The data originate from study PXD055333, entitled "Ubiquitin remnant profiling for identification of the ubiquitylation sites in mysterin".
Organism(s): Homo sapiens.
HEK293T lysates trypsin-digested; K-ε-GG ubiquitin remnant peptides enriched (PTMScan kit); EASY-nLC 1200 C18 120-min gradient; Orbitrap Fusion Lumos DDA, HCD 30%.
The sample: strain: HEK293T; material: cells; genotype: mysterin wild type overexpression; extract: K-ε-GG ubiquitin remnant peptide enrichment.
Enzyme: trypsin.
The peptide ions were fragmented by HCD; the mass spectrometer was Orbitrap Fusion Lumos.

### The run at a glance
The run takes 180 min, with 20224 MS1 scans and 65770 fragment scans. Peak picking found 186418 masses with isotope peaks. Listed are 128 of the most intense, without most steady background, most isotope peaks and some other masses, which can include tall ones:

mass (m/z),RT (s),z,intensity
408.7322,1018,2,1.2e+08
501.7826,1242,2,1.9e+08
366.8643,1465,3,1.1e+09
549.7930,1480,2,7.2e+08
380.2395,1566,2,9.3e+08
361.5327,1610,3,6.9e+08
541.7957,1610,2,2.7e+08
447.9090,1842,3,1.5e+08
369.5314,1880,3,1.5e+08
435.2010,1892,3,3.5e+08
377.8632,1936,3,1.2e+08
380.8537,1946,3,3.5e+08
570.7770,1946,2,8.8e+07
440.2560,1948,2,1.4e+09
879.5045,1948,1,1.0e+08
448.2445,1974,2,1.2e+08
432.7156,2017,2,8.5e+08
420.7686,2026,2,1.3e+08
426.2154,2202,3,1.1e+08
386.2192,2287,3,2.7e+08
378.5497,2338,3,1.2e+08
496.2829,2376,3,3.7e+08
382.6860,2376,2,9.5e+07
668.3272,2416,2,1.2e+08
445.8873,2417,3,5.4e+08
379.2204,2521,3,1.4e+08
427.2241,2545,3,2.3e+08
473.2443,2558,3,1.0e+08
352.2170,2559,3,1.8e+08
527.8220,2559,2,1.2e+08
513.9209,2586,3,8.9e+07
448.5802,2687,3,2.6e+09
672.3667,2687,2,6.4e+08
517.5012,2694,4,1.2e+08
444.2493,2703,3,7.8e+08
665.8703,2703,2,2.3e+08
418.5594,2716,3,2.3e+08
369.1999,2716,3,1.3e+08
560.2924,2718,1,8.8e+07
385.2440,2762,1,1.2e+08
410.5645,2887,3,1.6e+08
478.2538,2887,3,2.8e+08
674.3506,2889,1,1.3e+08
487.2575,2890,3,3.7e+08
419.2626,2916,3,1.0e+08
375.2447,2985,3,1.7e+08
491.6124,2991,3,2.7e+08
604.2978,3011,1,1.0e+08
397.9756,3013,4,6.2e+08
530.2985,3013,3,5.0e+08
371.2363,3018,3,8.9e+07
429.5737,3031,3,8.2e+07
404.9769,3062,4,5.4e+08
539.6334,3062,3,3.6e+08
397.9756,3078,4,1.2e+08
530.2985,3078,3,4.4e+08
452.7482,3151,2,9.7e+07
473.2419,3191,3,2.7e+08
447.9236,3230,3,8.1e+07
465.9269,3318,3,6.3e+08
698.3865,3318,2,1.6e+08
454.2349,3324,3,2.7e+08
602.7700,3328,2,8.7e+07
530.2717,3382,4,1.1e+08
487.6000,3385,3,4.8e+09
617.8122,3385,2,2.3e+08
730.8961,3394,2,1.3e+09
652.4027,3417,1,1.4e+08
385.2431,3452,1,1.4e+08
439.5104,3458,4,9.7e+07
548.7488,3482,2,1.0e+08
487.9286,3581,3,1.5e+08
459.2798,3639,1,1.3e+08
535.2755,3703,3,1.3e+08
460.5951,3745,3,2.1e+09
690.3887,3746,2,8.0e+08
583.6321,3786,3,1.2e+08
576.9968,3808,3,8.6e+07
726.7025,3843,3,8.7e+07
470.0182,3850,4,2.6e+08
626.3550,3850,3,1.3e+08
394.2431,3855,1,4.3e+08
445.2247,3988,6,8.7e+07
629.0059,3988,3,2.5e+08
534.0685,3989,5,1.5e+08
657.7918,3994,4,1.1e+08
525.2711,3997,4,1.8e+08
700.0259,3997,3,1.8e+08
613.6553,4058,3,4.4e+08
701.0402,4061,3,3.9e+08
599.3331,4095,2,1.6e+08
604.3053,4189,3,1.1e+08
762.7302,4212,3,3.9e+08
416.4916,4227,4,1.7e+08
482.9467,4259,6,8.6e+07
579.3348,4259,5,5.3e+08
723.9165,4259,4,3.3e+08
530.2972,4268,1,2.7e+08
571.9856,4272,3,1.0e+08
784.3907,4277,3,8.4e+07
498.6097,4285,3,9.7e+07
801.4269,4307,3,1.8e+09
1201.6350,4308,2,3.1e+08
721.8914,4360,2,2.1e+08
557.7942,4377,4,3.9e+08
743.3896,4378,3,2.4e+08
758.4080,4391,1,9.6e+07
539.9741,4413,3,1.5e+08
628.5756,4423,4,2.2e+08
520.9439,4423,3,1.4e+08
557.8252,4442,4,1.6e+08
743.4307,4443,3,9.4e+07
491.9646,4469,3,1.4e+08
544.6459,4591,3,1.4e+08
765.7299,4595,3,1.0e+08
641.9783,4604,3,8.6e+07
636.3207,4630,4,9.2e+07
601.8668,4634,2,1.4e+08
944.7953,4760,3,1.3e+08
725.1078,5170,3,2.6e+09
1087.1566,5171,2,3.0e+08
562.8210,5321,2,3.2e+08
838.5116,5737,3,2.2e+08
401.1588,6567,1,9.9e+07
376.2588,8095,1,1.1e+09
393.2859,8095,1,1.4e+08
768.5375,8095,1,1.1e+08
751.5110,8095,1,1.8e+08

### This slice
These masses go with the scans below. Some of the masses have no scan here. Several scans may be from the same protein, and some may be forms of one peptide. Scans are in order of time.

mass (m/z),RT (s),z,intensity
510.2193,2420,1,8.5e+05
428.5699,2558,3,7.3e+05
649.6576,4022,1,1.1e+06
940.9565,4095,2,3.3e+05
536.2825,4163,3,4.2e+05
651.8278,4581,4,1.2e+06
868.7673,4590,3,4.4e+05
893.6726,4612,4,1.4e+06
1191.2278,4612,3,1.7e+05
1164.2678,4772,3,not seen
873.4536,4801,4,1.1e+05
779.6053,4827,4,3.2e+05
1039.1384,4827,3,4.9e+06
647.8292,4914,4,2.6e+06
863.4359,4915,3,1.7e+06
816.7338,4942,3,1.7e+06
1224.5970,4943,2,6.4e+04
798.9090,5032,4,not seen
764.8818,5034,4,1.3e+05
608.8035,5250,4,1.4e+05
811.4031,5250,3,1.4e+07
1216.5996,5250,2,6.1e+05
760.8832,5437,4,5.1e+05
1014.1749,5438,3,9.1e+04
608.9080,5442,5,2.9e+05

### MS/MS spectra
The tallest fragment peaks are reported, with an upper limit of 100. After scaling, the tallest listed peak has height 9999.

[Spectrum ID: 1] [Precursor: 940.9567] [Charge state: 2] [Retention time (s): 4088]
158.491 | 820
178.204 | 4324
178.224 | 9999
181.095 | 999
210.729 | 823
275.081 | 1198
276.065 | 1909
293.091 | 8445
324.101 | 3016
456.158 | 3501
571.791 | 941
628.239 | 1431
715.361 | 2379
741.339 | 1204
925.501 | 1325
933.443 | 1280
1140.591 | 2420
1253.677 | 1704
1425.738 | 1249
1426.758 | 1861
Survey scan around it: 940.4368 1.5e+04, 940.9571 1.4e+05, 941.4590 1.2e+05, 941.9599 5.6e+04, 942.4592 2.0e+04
Labelled peaks:
m/z 293.091: y2
m/z 456.158: y3
m/z 324.101: YC[+57.0215] internal
m/z 1140.591: b9
m/z 715.361: b5
m/z 276.065: y2-17
m/z 1253.677: b10
m/z 628.239: y5
m/z 925.501: b7
m/z 275.081: y2-18
Likeliest peptide: LTK[+114.0429]EEPLSQITAYC[+57.0215]N
Probability correct: 90%
Source protein: E3 ubiquitin-protein ligase RNF213 (RNF213, Q63HN8)

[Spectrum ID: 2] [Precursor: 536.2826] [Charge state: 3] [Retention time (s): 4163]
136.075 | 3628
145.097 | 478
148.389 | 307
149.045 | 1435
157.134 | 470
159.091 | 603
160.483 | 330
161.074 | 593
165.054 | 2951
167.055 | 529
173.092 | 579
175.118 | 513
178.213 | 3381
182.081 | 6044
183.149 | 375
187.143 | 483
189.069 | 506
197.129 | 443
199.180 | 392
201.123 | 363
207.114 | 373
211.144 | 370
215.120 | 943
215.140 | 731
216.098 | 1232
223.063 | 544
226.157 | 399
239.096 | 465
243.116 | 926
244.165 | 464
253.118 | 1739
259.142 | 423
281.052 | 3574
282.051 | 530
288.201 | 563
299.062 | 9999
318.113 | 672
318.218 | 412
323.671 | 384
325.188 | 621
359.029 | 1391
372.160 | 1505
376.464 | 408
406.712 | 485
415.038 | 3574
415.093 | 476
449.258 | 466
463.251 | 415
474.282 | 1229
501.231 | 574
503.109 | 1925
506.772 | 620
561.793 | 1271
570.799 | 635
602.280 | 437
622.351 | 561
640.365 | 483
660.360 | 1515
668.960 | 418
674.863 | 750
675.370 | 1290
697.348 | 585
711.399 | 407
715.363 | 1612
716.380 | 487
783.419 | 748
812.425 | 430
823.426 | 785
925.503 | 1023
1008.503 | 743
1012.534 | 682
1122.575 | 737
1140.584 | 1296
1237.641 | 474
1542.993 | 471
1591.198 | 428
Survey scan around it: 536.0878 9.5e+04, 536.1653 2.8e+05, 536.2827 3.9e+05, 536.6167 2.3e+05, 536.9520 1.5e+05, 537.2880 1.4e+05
Compared with scan 1, the neutral mass is about 274.07 Da lighter. The peaks in common include that scan's b5, b7 and b9. Moved by the same mass: scan 1's y3 to 182.081 (y1 here).
Labelled peaks:
m/z 182.081: y1
m/z 136.075: imm. Y
m/z 253.118: y2
m/z 715.363: b5
m/z 1140.584: b9
m/z 561.793: b9-18^2
m/z 925.503: b7
m/z 1122.575: b9-18
m/z 215.140: b2
m/z 1012.534: b8
m/z 570.799: b9^2
m/z 506.772: b8^2
m/z 697.348: b5-18
m/z 501.231: K[+114.0429]EE internal
m/z 406.712: b6^2
m/z 187.143: a2
m/z 640.365: PLSQIT internal
m/z 197.129: b2-18
m/z 602.280: TK[+114.0429]EE internal
m/z 812.425: b6
m/z 463.251: b7^2
Likeliest peptide: LTK[+114.0429]EEPLSQITAY
Probability correct: 99%
Source protein: E3 ubiquitin-protein ligase RNF213 (RNF213, Q63HN8)

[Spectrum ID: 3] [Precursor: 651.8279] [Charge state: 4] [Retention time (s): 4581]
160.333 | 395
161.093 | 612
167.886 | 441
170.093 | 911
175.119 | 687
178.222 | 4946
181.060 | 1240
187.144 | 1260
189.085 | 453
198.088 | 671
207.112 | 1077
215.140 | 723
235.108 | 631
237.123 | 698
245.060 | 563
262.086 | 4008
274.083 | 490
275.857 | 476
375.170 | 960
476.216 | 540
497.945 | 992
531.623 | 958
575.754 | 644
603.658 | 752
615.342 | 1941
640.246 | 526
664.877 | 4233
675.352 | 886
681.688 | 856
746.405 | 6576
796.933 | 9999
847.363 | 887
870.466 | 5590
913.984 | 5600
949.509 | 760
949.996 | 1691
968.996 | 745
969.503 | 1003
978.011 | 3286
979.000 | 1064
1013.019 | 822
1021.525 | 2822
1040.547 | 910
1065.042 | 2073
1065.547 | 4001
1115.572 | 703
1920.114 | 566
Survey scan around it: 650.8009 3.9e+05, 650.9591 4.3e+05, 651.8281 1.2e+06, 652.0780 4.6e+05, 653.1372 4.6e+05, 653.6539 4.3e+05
Labelled peaks:
m/z 796.933: y11^2
m/z 746.405: y10^2
m/z 913.984: y13^2
m/z 870.466: y12^2
m/z 664.877: y9^2
m/z 262.086: b2
m/z 1065.547: y17^2 M+1
m/z 978.011: y15^2
m/z 1021.525: y16^2
m/z 1065.042: y17^2
m/z 615.342: y8^2
m/z 187.144: LT-28 internal
m/z 207.112: SF-28 internal
m/z 969.503: y15-17^2
m/z 497.945: y10^3
m/z 375.170: b3
m/z 531.623: y11^3
m/z 847.363: b9-18
m/z 1013.019: y16-17^2
m/z 949.509: y14^2
m/z 968.996: y15-18^2
m/z 215.140: LT internal
m/z 1115.572: y18^2
m/z 175.119: y1
m/z 198.088: b2-64
m/z 235.108: SF internal
m/z 161.093: TS-28 internal
m/z 245.060: b2-17
m/z 476.216: b4
m/z 189.085: TS internal
Likeliest peptide: NM[+15.9949]LTSSGASFTYVK[+114.0429]EIEVWRR
Probability correct: 99%
Source protein: E3 ubiquitin-protein ligase RNF213 (RNF213, Q63HN8)

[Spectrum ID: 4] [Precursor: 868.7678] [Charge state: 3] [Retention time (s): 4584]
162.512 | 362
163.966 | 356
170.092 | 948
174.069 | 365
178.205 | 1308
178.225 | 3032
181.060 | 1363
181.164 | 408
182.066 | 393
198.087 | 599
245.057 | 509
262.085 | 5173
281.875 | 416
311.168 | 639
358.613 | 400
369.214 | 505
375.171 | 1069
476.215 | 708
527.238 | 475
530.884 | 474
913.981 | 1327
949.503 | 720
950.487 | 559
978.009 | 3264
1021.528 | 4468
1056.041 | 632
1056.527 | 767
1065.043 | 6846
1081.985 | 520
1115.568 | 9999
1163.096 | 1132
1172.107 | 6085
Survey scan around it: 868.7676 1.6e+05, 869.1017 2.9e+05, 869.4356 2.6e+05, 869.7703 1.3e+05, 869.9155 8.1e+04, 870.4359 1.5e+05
The same neutral mass as scan 3, at another charge and at about the same time. Shared peaks include scan 3's b3, b4, y13^2, y14^2, y15^2, y16^2, y17^2 and y18^2.
Labelled peaks:
m/z 1115.568: y18^2
m/z 1065.043: y17^2
m/z 1172.107: y19^2
m/z 262.085: b2
m/z 1021.528: y16^2
m/z 978.009: y15^2
m/z 913.981: y13^2
m/z 1163.096: y19-18^2
m/z 375.171: b3
m/z 1056.527: y17-17^2
m/z 949.503: y14^2
m/z 476.215: b4
m/z 1056.041: y17-18^2
m/z 198.087: b2-64
m/z 245.057: b2-17
Likeliest peptide: NM[+15.9949]LTSSGASFTYVK[+114.0429]EIEVWRR
Probability correct: 90%
Source protein: E3 ubiquitin-protein ligase RNF213 (RNF213, Q63HN8)

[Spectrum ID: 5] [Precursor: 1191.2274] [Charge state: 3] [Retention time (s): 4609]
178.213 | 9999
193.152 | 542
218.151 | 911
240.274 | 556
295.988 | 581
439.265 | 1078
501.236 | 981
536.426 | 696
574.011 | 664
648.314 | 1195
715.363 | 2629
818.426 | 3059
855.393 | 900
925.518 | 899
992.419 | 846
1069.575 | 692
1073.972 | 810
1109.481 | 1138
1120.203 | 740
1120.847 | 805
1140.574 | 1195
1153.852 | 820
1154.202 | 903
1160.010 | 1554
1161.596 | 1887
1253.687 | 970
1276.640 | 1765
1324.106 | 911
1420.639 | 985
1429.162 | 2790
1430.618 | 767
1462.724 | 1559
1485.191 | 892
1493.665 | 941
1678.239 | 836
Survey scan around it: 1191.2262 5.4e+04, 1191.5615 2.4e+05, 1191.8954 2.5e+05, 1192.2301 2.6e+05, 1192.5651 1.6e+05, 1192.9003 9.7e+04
Against scan 1, this peptide measures about 1690.76 Da heavier. Shared peaks include scan 1's b5, b9 and b10.
Labelled peaks:
m/z 818.426: y8
m/z 1429.162: y24^2
m/z 715.363: b5
m/z 1161.596: y10
m/z 1276.640: y11
m/z 1462.724: y12
m/z 1160.010: y19^2
m/z 648.314: y6
m/z 1140.574: b9
m/z 1109.481: y18^2
m/z 439.265: b3-18
m/z 1420.639: y24-17^2
m/z 1253.687: b10
m/z 1493.665: y25^2
m/z 218.151: y2
m/z 1324.106: y22^2
m/z 855.393: y14^2
m/z 1485.191: y25-17^2
m/z 992.419: y16^2
m/z 1073.972: y17^2
Likeliest peptide: LTK[+114.0429]EEPLSQITAYC[+57.0215]NSC[+57.0215]WDTK[+114.0429]GLEDSVAK
Probability correct: 90%
Source protein: E3 ubiquitin-protein ligase RNF213 (RNF213, Q63HN8)

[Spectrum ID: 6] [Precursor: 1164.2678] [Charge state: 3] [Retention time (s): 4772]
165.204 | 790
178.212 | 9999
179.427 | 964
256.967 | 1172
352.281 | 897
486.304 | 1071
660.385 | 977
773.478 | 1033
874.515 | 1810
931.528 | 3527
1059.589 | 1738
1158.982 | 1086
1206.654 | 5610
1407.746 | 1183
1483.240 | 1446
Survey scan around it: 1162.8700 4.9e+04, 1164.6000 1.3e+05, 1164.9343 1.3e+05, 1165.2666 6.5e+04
Labelled peaks:
m/z 1206.654: y10
m/z 931.528: y8
m/z 874.515: y7
m/z 1059.589: y9
m/z 1483.240: y27^2
m/z 660.385: y5
Likeliest peptide: LLSLVDSAGQRDETGNNSVQTVFQGTLAATK[+114.0429]R
Probability correct: 60%
Source protein: E3 ubiquitin-protein ligase RNF213 (RNF213, Q63HN8), if the peptide is right

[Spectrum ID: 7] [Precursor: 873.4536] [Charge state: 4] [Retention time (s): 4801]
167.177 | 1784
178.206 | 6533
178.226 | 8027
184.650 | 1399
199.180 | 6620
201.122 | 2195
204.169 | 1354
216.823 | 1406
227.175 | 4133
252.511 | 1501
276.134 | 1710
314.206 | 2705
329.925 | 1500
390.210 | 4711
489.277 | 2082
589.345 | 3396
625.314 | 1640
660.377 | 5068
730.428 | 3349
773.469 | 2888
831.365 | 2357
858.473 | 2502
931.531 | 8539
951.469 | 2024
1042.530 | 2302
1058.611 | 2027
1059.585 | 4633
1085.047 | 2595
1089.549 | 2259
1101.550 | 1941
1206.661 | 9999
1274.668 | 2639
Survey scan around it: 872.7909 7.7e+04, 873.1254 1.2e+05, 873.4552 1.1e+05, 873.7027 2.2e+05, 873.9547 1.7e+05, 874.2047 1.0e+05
Labelled peaks:
m/z 1206.661: y10
m/z 931.531: y8
m/z 199.180: a2
m/z 660.377: y5
m/z 1059.585: y9
m/z 227.175: b2
m/z 589.345: y4
m/z 773.469: y6
m/z 314.206: b3
m/z 201.122: LS internal
m/z 276.134: FQ internal
Likeliest peptide: LLSLVDSAGQRDETGNNSVQTVFQGTLAATK[+114.0429]R
Probability correct: 90%
Source protein: E3 ubiquitin-protein ligase RNF213 (RNF213, Q63HN8)

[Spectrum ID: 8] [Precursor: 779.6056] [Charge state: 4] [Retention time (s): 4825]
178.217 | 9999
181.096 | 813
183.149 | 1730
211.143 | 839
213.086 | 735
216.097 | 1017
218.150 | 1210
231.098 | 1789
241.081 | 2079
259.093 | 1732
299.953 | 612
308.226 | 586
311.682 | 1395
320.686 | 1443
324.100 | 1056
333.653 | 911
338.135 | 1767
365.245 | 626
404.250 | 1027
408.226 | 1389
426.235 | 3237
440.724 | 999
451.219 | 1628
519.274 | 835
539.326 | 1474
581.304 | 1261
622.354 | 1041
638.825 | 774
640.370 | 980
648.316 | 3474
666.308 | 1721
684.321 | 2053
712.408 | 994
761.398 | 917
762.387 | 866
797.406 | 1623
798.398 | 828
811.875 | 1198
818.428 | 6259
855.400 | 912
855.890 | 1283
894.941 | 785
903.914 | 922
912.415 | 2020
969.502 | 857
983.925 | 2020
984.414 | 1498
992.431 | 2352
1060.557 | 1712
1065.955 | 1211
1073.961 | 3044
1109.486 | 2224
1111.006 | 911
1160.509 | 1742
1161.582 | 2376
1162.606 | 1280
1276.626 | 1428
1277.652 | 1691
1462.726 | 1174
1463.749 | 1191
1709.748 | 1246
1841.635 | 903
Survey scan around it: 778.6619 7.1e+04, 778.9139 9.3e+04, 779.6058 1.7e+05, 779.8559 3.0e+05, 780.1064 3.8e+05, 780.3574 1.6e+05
Against scan 5, this peptide measures about 456.27 Da lighter. Recurring here: scan 5's y6, y8, y11, y12, y14^2, y16^2, y17^2 and y18^2. Shifted by that mass: scan 5's b5 to 259.093 (b2 here), b9 to 684.321 (b6 here), b10 to 797.406 (b7 here).
Labelled peaks:
m/z 818.428: y8
m/z 648.316: y6
m/z 426.235: PLSQ internal
m/z 1073.961: y17^2
m/z 992.431: y16^2
m/z 1109.486: y18^2
m/z 241.081: b2-18
m/z 684.321: b6
m/z 912.415: y15^2
m/z 983.925: y16-17^2
m/z 231.098: a2
m/z 338.135: b3-18
m/z 259.093: b2
m/z 183.149: PL-28 internal
m/z 666.308: b6-18
m/z 1060.557: y9
m/z 451.219: b4-18
m/z 797.406: b7
m/z 1276.626: y11
m/z 581.304: y10^2
m/z 1709.748: y14
m/z 218.150: y2
m/z 811.875: y13^2
m/z 1462.726: y12
m/z 324.100: YC[+57.0215] internal
m/z 404.250: y4
m/z 216.097: SQ internal
m/z 640.370: PLSQIT internal
m/z 903.914: y15-17^2
m/z 761.398: y7
m/z 855.400: y14^2
m/z 969.502: b9
m/z 211.143: PL internal
m/z 519.274: y5
m/z 638.825: y11^2
Likeliest peptide: EEPLSQITAYC[+57.0215]NSC[+57.0215]WDTK[+114.0429]GLEDSVAK
Probability correct: 99%
Source protein: E3 ubiquitin-protein ligase RNF213 (RNF213, Q63HN8)

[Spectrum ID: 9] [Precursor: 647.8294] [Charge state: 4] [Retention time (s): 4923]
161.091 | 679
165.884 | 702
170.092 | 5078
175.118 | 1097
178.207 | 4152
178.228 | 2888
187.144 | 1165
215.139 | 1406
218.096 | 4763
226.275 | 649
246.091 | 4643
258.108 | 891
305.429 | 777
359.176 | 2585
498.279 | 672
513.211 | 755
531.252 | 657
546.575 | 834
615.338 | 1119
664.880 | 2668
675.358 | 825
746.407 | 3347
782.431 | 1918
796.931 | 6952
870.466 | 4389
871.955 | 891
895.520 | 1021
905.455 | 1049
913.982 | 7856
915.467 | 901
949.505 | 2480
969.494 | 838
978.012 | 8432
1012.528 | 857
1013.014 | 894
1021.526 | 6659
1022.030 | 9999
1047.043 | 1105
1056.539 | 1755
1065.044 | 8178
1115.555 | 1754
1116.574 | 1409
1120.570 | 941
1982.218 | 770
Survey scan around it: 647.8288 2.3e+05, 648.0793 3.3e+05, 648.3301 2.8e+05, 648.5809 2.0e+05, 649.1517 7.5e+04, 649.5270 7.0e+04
Relative to scan 4, this peptide measures about 15.99 Da lighter. Shared peaks include that scan's y13^2, y14^2, y15^2, y16^2 and y17^2. Shifted by that mass: that scan's b2 to 246.091, b3 to 359.176.
Labelled peaks:
m/z 1022.030: y16^2 M+1
m/z 978.012: y15^2
m/z 1065.044: y17^2
m/z 913.982: y13^2
m/z 796.931: y11^2
m/z 1021.526: y16^2
m/z 218.096: a2
m/z 246.091: b2
m/z 870.466: y12^2
m/z 746.407: y10^2
m/z 664.880: y9^2
m/z 359.176: b3
m/z 949.505: y14^2
m/z 1056.539: y17-17^2
m/z 215.139: LT internal
m/z 187.144: LT-28 internal
m/z 615.338: y8^2
m/z 175.118: y1
m/z 1013.014: y16-17^2
m/z 1012.528: y16-18^2
m/z 969.494: y15-17^2
Likeliest peptide: NMLTSSGASFTYVK[+114.0429]EIEVWRR
Probability correct: 99%
Source protein: E3 ubiquitin-protein ligase RNF213 (RNF213, Q63HN8)

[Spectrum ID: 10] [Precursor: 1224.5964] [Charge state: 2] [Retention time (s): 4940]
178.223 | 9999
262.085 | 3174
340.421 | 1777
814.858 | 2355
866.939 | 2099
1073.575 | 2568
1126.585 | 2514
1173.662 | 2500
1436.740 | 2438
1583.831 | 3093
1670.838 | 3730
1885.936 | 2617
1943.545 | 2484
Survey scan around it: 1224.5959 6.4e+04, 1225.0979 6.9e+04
Labelled peaks:
m/z 1670.838: y12
m/z 262.085: b2
m/z 1583.831: y11
m/z 1885.936: y15
m/z 1073.575: y7
m/z 1436.740: y10
Likeliest peptide: NM[+15.9949]LTSSGASFTYVK[+114.0429]EIEVWR
Probability correct: 90%
Source protein: E3 ubiquitin-protein ligase RNF213 (RNF213, Q63HN8)

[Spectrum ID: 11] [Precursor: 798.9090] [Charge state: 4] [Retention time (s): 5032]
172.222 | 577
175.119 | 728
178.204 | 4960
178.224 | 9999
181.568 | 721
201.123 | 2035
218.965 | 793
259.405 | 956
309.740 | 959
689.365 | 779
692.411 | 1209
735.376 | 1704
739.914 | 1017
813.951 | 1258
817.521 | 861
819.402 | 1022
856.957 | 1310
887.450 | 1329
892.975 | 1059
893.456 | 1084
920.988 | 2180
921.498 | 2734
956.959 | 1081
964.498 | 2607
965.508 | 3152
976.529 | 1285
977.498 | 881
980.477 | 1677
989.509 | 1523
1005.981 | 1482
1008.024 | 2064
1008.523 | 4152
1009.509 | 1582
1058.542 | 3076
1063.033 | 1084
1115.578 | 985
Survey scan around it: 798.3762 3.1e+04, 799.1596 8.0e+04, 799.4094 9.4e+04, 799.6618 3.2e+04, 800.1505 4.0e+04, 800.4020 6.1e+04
Labelled peaks:
m/z 1008.523: y17^2 M+1
m/z 1058.542: y18^2
m/z 964.498: y16^2
m/z 920.988: y15^2
m/z 1008.024: y17^2
m/z 201.123: a2
m/z 856.957: y13^2
m/z 739.914: y11^2
m/z 175.119: y1
Likeliest peptide: EVFTK[+114.0429]NMLTSSGASFTYVKEIEVWRR
Probability correct: 90%
Source protein: E3 ubiquitin-protein ligase RNF213 (RNF213, Q63HN8)

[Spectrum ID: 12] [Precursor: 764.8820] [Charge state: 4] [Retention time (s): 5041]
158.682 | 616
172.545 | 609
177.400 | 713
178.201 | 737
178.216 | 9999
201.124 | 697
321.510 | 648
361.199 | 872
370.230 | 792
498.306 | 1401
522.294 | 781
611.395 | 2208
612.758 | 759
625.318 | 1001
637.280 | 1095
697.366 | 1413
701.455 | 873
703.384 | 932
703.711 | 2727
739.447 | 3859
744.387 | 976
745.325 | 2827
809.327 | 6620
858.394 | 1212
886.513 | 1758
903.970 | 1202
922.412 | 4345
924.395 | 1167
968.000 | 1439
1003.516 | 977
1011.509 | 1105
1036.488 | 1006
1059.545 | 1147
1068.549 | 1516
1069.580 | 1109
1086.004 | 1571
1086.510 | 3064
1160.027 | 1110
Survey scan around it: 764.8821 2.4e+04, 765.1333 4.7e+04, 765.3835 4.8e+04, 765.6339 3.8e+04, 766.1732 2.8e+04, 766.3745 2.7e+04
Labelled peaks:
m/z 809.327: y6
m/z 922.412: y7
m/z 739.447: b6
m/z 1086.510: y17^2 M+1
m/z 745.325: y6-64
m/z 611.395: b5
m/z 886.513: b7
m/z 1086.004: y17^2
m/z 968.000: b15^2
m/z 498.306: b4
m/z 1059.545: b17-17^2
m/z 1011.509: b16^2
m/z 637.280: y4
m/z 361.199: y2
m/z 370.230: b6^2
m/z 201.124: SL internal
Likeliest peptide: RLVEIQFPAEHGWK[+114.0429]ESLLGDM[+15.9949]EWR
Probability correct: 90%
Source protein: E3 ubiquitin-protein ligase RNF213 (RNF213, Q63HN8)

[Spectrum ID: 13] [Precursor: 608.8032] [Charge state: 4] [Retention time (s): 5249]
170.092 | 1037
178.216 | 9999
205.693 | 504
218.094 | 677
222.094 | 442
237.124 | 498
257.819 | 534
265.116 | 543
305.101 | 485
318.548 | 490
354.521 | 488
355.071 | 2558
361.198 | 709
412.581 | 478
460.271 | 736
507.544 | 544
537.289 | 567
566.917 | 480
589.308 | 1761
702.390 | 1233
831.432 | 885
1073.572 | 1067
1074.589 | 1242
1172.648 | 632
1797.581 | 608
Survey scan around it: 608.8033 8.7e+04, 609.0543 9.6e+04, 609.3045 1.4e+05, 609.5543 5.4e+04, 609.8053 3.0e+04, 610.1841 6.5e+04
Labelled peaks:
m/z 589.308: y4
m/z 702.390: y5
m/z 1073.572: y7
m/z 831.432: y6
m/z 460.271: y3
m/z 361.198: y2
m/z 218.094: a2
m/z 1172.648: y8
m/z 537.289: y7^2
Likeliest peptide: NMLTSSGASFTYVK[+114.0429]EIEVWR
Probability correct: 90%
Source protein: E3 ubiquitin-protein ligase RNF213 (RNF213, Q63HN8)

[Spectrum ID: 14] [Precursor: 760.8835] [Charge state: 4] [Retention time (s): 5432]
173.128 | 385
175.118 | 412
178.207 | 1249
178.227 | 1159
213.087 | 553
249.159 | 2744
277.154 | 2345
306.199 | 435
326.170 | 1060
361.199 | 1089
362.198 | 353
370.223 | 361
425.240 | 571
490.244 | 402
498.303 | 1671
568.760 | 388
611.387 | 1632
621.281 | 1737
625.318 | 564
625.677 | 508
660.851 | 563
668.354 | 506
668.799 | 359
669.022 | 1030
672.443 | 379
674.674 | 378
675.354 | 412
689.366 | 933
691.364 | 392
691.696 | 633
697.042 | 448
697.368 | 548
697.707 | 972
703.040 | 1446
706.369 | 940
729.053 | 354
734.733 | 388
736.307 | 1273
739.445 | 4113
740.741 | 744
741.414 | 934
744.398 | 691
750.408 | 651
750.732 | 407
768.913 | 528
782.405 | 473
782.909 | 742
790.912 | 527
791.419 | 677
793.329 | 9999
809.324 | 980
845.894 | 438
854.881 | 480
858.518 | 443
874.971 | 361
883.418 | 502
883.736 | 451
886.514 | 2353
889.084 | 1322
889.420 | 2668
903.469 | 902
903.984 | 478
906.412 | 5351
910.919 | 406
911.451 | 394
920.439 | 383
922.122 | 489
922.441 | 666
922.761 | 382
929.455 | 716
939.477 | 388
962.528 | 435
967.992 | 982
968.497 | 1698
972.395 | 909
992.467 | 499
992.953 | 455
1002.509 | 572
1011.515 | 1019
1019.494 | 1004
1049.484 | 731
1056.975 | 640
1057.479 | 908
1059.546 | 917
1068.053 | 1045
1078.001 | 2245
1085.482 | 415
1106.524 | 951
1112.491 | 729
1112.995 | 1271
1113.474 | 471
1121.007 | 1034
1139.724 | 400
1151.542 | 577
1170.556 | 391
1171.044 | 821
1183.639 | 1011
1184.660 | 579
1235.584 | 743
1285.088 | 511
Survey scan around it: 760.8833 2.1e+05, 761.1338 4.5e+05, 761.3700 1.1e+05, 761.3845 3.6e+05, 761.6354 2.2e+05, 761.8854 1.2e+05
Compared with scan 12, the neutral mass is about 15.99 Da lighter. The peaks in common include scan 12's b4, b5, b6, b6^2, b7, b15^2, b16^2 and y2. Moved by the same mass, divided by the ion's charge: scan 12's y4 to 621.281, y6 to 793.329, y7 to 906.412, y17^2 to 1078.001.
Labelled peaks:
m/z 793.329: y6
m/z 906.412: y7
m/z 739.445: b6
m/z 886.514: b7
m/z 1078.001: y17^2
m/z 621.281: y4
m/z 968.497: b15^2 M+1
m/z 498.303: b4
m/z 611.387: b5
m/z 736.307: y5
m/z 361.199: y2
m/z 1068.053: b17^2
m/z 1011.515: b16^2
m/z 1183.639: b10
m/z 1019.494: y8
m/z 967.992: b15^2
m/z 1106.524: y9
m/z 689.366: b12^2
m/z 1059.546: b17-17^2
m/z 903.469: b14^2
m/z 1235.584: y10
m/z 782.909: b13^2 M+1
m/z 1151.542: y18^2
m/z 1002.509: b16-18^2
m/z 660.851: b11^2
m/z 782.405: b13^2
m/z 858.518: a7
m/z 306.199: b5^2
m/z 175.118: y1
m/z 490.244: y3
m/z 920.439: y14-18^2
m/z 674.674: b16^3
m/z 370.223: b6^2
Likeliest peptide: RLVEIQFPAEHGWK[+114.0429]ESLLGDMEWR
Probability correct: 99%
Source protein: E3 ubiquitin-protein ligase RNF213 (RNF213, Q63HN8)

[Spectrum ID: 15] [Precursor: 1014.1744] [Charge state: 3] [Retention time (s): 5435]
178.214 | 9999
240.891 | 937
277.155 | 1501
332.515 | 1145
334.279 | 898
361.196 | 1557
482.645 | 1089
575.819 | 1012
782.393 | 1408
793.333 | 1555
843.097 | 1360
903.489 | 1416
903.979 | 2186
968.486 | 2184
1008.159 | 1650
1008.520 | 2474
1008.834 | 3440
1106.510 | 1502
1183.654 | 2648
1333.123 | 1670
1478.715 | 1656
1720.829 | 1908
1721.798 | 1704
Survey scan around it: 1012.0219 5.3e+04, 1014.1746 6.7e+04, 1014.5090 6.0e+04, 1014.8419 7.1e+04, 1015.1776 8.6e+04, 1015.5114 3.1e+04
The same neutral mass as scan 14, at another charge and at about the same time. The peaks in common include that scan's b10, b13^2, b14^2, y2, y6 and y9.
Labelled peaks:
m/z 1183.654: b10
m/z 1720.829: y13
m/z 1008.159: p-18^3
m/z 361.196: y2
m/z 793.333: y6
m/z 1106.510: y9
m/z 903.489: b14^2
m/z 782.393: b13^2
Likeliest peptide: RLVEIQFPAEHGWK[+114.0429]ESLLGDMEWR
Probability correct: 90%
Source protein: E3 ubiquitin-protein ligase RNF213 (RNF213, Q63HN8)

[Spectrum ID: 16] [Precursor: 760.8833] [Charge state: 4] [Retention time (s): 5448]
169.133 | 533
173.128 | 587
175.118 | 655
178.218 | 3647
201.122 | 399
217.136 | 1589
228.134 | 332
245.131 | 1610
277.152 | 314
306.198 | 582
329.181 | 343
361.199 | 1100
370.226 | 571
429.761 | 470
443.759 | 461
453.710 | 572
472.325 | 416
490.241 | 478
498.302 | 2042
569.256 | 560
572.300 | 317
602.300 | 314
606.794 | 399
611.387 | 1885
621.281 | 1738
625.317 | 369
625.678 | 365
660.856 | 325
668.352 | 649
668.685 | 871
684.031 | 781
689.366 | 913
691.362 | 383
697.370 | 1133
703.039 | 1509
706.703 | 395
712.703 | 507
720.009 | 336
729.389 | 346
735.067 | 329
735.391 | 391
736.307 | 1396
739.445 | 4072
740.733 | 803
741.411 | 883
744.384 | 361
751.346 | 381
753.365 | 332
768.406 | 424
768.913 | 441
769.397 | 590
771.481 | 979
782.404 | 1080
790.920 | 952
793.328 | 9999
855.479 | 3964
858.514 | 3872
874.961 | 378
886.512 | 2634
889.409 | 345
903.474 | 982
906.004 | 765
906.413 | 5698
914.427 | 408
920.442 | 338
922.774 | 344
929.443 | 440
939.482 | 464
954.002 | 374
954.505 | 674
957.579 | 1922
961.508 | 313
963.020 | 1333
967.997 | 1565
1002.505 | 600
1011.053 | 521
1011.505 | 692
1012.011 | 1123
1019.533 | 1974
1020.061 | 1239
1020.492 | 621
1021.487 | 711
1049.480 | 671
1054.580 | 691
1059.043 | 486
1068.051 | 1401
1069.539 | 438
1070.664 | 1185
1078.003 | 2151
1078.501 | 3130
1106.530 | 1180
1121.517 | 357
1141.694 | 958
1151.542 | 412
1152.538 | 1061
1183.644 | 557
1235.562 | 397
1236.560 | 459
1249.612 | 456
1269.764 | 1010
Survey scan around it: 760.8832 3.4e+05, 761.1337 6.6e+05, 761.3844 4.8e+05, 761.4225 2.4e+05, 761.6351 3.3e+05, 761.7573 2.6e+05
Same precursor as scan 14 and at about the same time. Recurring here: that scan's y4, y5, y6, y7, y9, y10, y17^2 and y18^2.
Labelled peaks:
m/z 793.328: y6
m/z 906.413: y7
m/z 739.445: b6
m/z 858.514: a7
m/z 1078.501: y17^2 M+1
m/z 886.512: b7
m/z 1078.003: y17^2
m/z 498.302: b4
m/z 611.387: b5
m/z 621.281: y4
m/z 967.997: b15^2
m/z 1068.051: b17^2
m/z 736.307: y5
m/z 1106.530: y9
m/z 1012.011: b16^2 M+1
m/z 361.199: y2
m/z 782.404: b13^2
m/z 903.474: b14^2
m/z 689.366: b12^2
m/z 1011.505: b16^2
m/z 175.118: y1
m/z 1002.505: b16-18^2
m/z 173.128: SL-28 internal
m/z 306.198: b5^2
m/z 453.710: y7^2
m/z 370.226: b6^2
m/z 1183.644: b10
m/z 1059.043: b17-18^2
m/z 490.241: y3
m/z 443.759: b7^2
m/z 1236.560: y10 M+1
m/z 929.443: y14^2
m/z 1151.542: y18^2
m/z 201.122: SL internal
m/z 1235.562: y10
m/z 660.856: b11^2
m/z 572.300: K[+114.0429]ESL internal
Likeliest peptide: RLVEIQFPAEHGWK[+114.0429]ESLLGDMEWR
Probability correct: 99%
Source protein: E3 ubiquitin-protein ligase RNF213 (RNF213, Q63HN8)

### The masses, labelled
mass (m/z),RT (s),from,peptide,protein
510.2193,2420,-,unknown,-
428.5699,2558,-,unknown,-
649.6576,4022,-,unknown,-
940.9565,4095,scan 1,LTK[+114.0429]EEPLSQITAYC[+57.0215]N,RNF213
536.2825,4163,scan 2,LTK[+114.0429]EEPLSQITAY,RNF213
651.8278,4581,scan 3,NM[+15.9949]LTSSGASFTYVK[+114.0429]EIEVWRR,RNF213
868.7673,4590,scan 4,NM[+15.9949]LTSSGASFTYVK[+114.0429]EIEVWRR,RNF213
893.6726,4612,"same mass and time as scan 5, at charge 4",LTK[+114.0429]EEPLSQITAYC[+57.0215]NSC[+57.0215]WDTK[+114.0429]GLEDSVAK,RNF213
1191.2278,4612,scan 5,LTK[+114.0429]EEPLSQITAYC[+57.0215]NSC[+57.0215]WDTK[+114.0429]GLEDSVAK,RNF213
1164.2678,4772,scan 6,LLSLVDSAGQRDETGNNSVQTVFQGTLAATK[+114.0429]R (uncertain),"RNF213, if the peptide is right"
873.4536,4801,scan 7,LLSLVDSAGQRDETGNNSVQTVFQGTLAATK[+114.0429]R,RNF213
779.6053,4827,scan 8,EEPLSQITAYC[+57.0215]NSC[+57.0215]WDTK[+114.0429]GLEDSVAK,RNF213
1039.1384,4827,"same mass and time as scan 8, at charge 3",EEPLSQITAYC[+57.0215]NSC[+57.0215]WDTK[+114.0429]GLEDSVAK,RNF213
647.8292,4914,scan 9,NMLTSSGASFTYVK[+114.0429]EIEVWRR,RNF213
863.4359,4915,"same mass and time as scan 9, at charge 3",NMLTSSGASFTYVK[+114.0429]EIEVWRR,RNF213
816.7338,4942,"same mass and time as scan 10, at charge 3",NM[+15.9949]LTSSGASFTYVK[+114.0429]EIEVWR,RNF213
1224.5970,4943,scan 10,NM[+15.9949]LTSSGASFTYVK[+114.0429]EIEVWR,RNF213
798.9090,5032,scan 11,EVFTK[+114.0429]NMLTSSGASFTYVKEIEVWRR,RNF213
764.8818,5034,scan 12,RLVEIQFPAEHGWK[+114.0429]ESLLGDM[+15.9949]EWR,RNF213
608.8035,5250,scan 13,NMLTSSGASFTYVK[+114.0429]EIEVWR,RNF213
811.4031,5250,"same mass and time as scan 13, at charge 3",NMLTSSGASFTYVK[+114.0429]EIEVWR,RNF213
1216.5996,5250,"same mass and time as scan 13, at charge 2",NMLTSSGASFTYVK[+114.0429]EIEVWR,RNF213
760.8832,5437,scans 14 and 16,RLVEIQFPAEHGWK[+114.0429]ESLLGDMEWR,RNF213
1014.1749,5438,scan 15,RLVEIQFPAEHGWK[+114.0429]ESLLGDMEWR,RNF213
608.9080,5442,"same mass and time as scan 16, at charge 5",RLVEIQFPAEHGWK[+114.0429]ESLLGDMEWR,RNF213

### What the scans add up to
- Scans 1, 2, 3, 4, 5, 7, 8, 9, 10, 11, 12, 13, 14, 15 and 16: 9 peptides of E3 ubiquitin-protein ligase RNF213 (RNF213, Q63HN8). These scans cover residues 881-912 and 916-993 of its 5207 residues. Scan 6 may belong here too.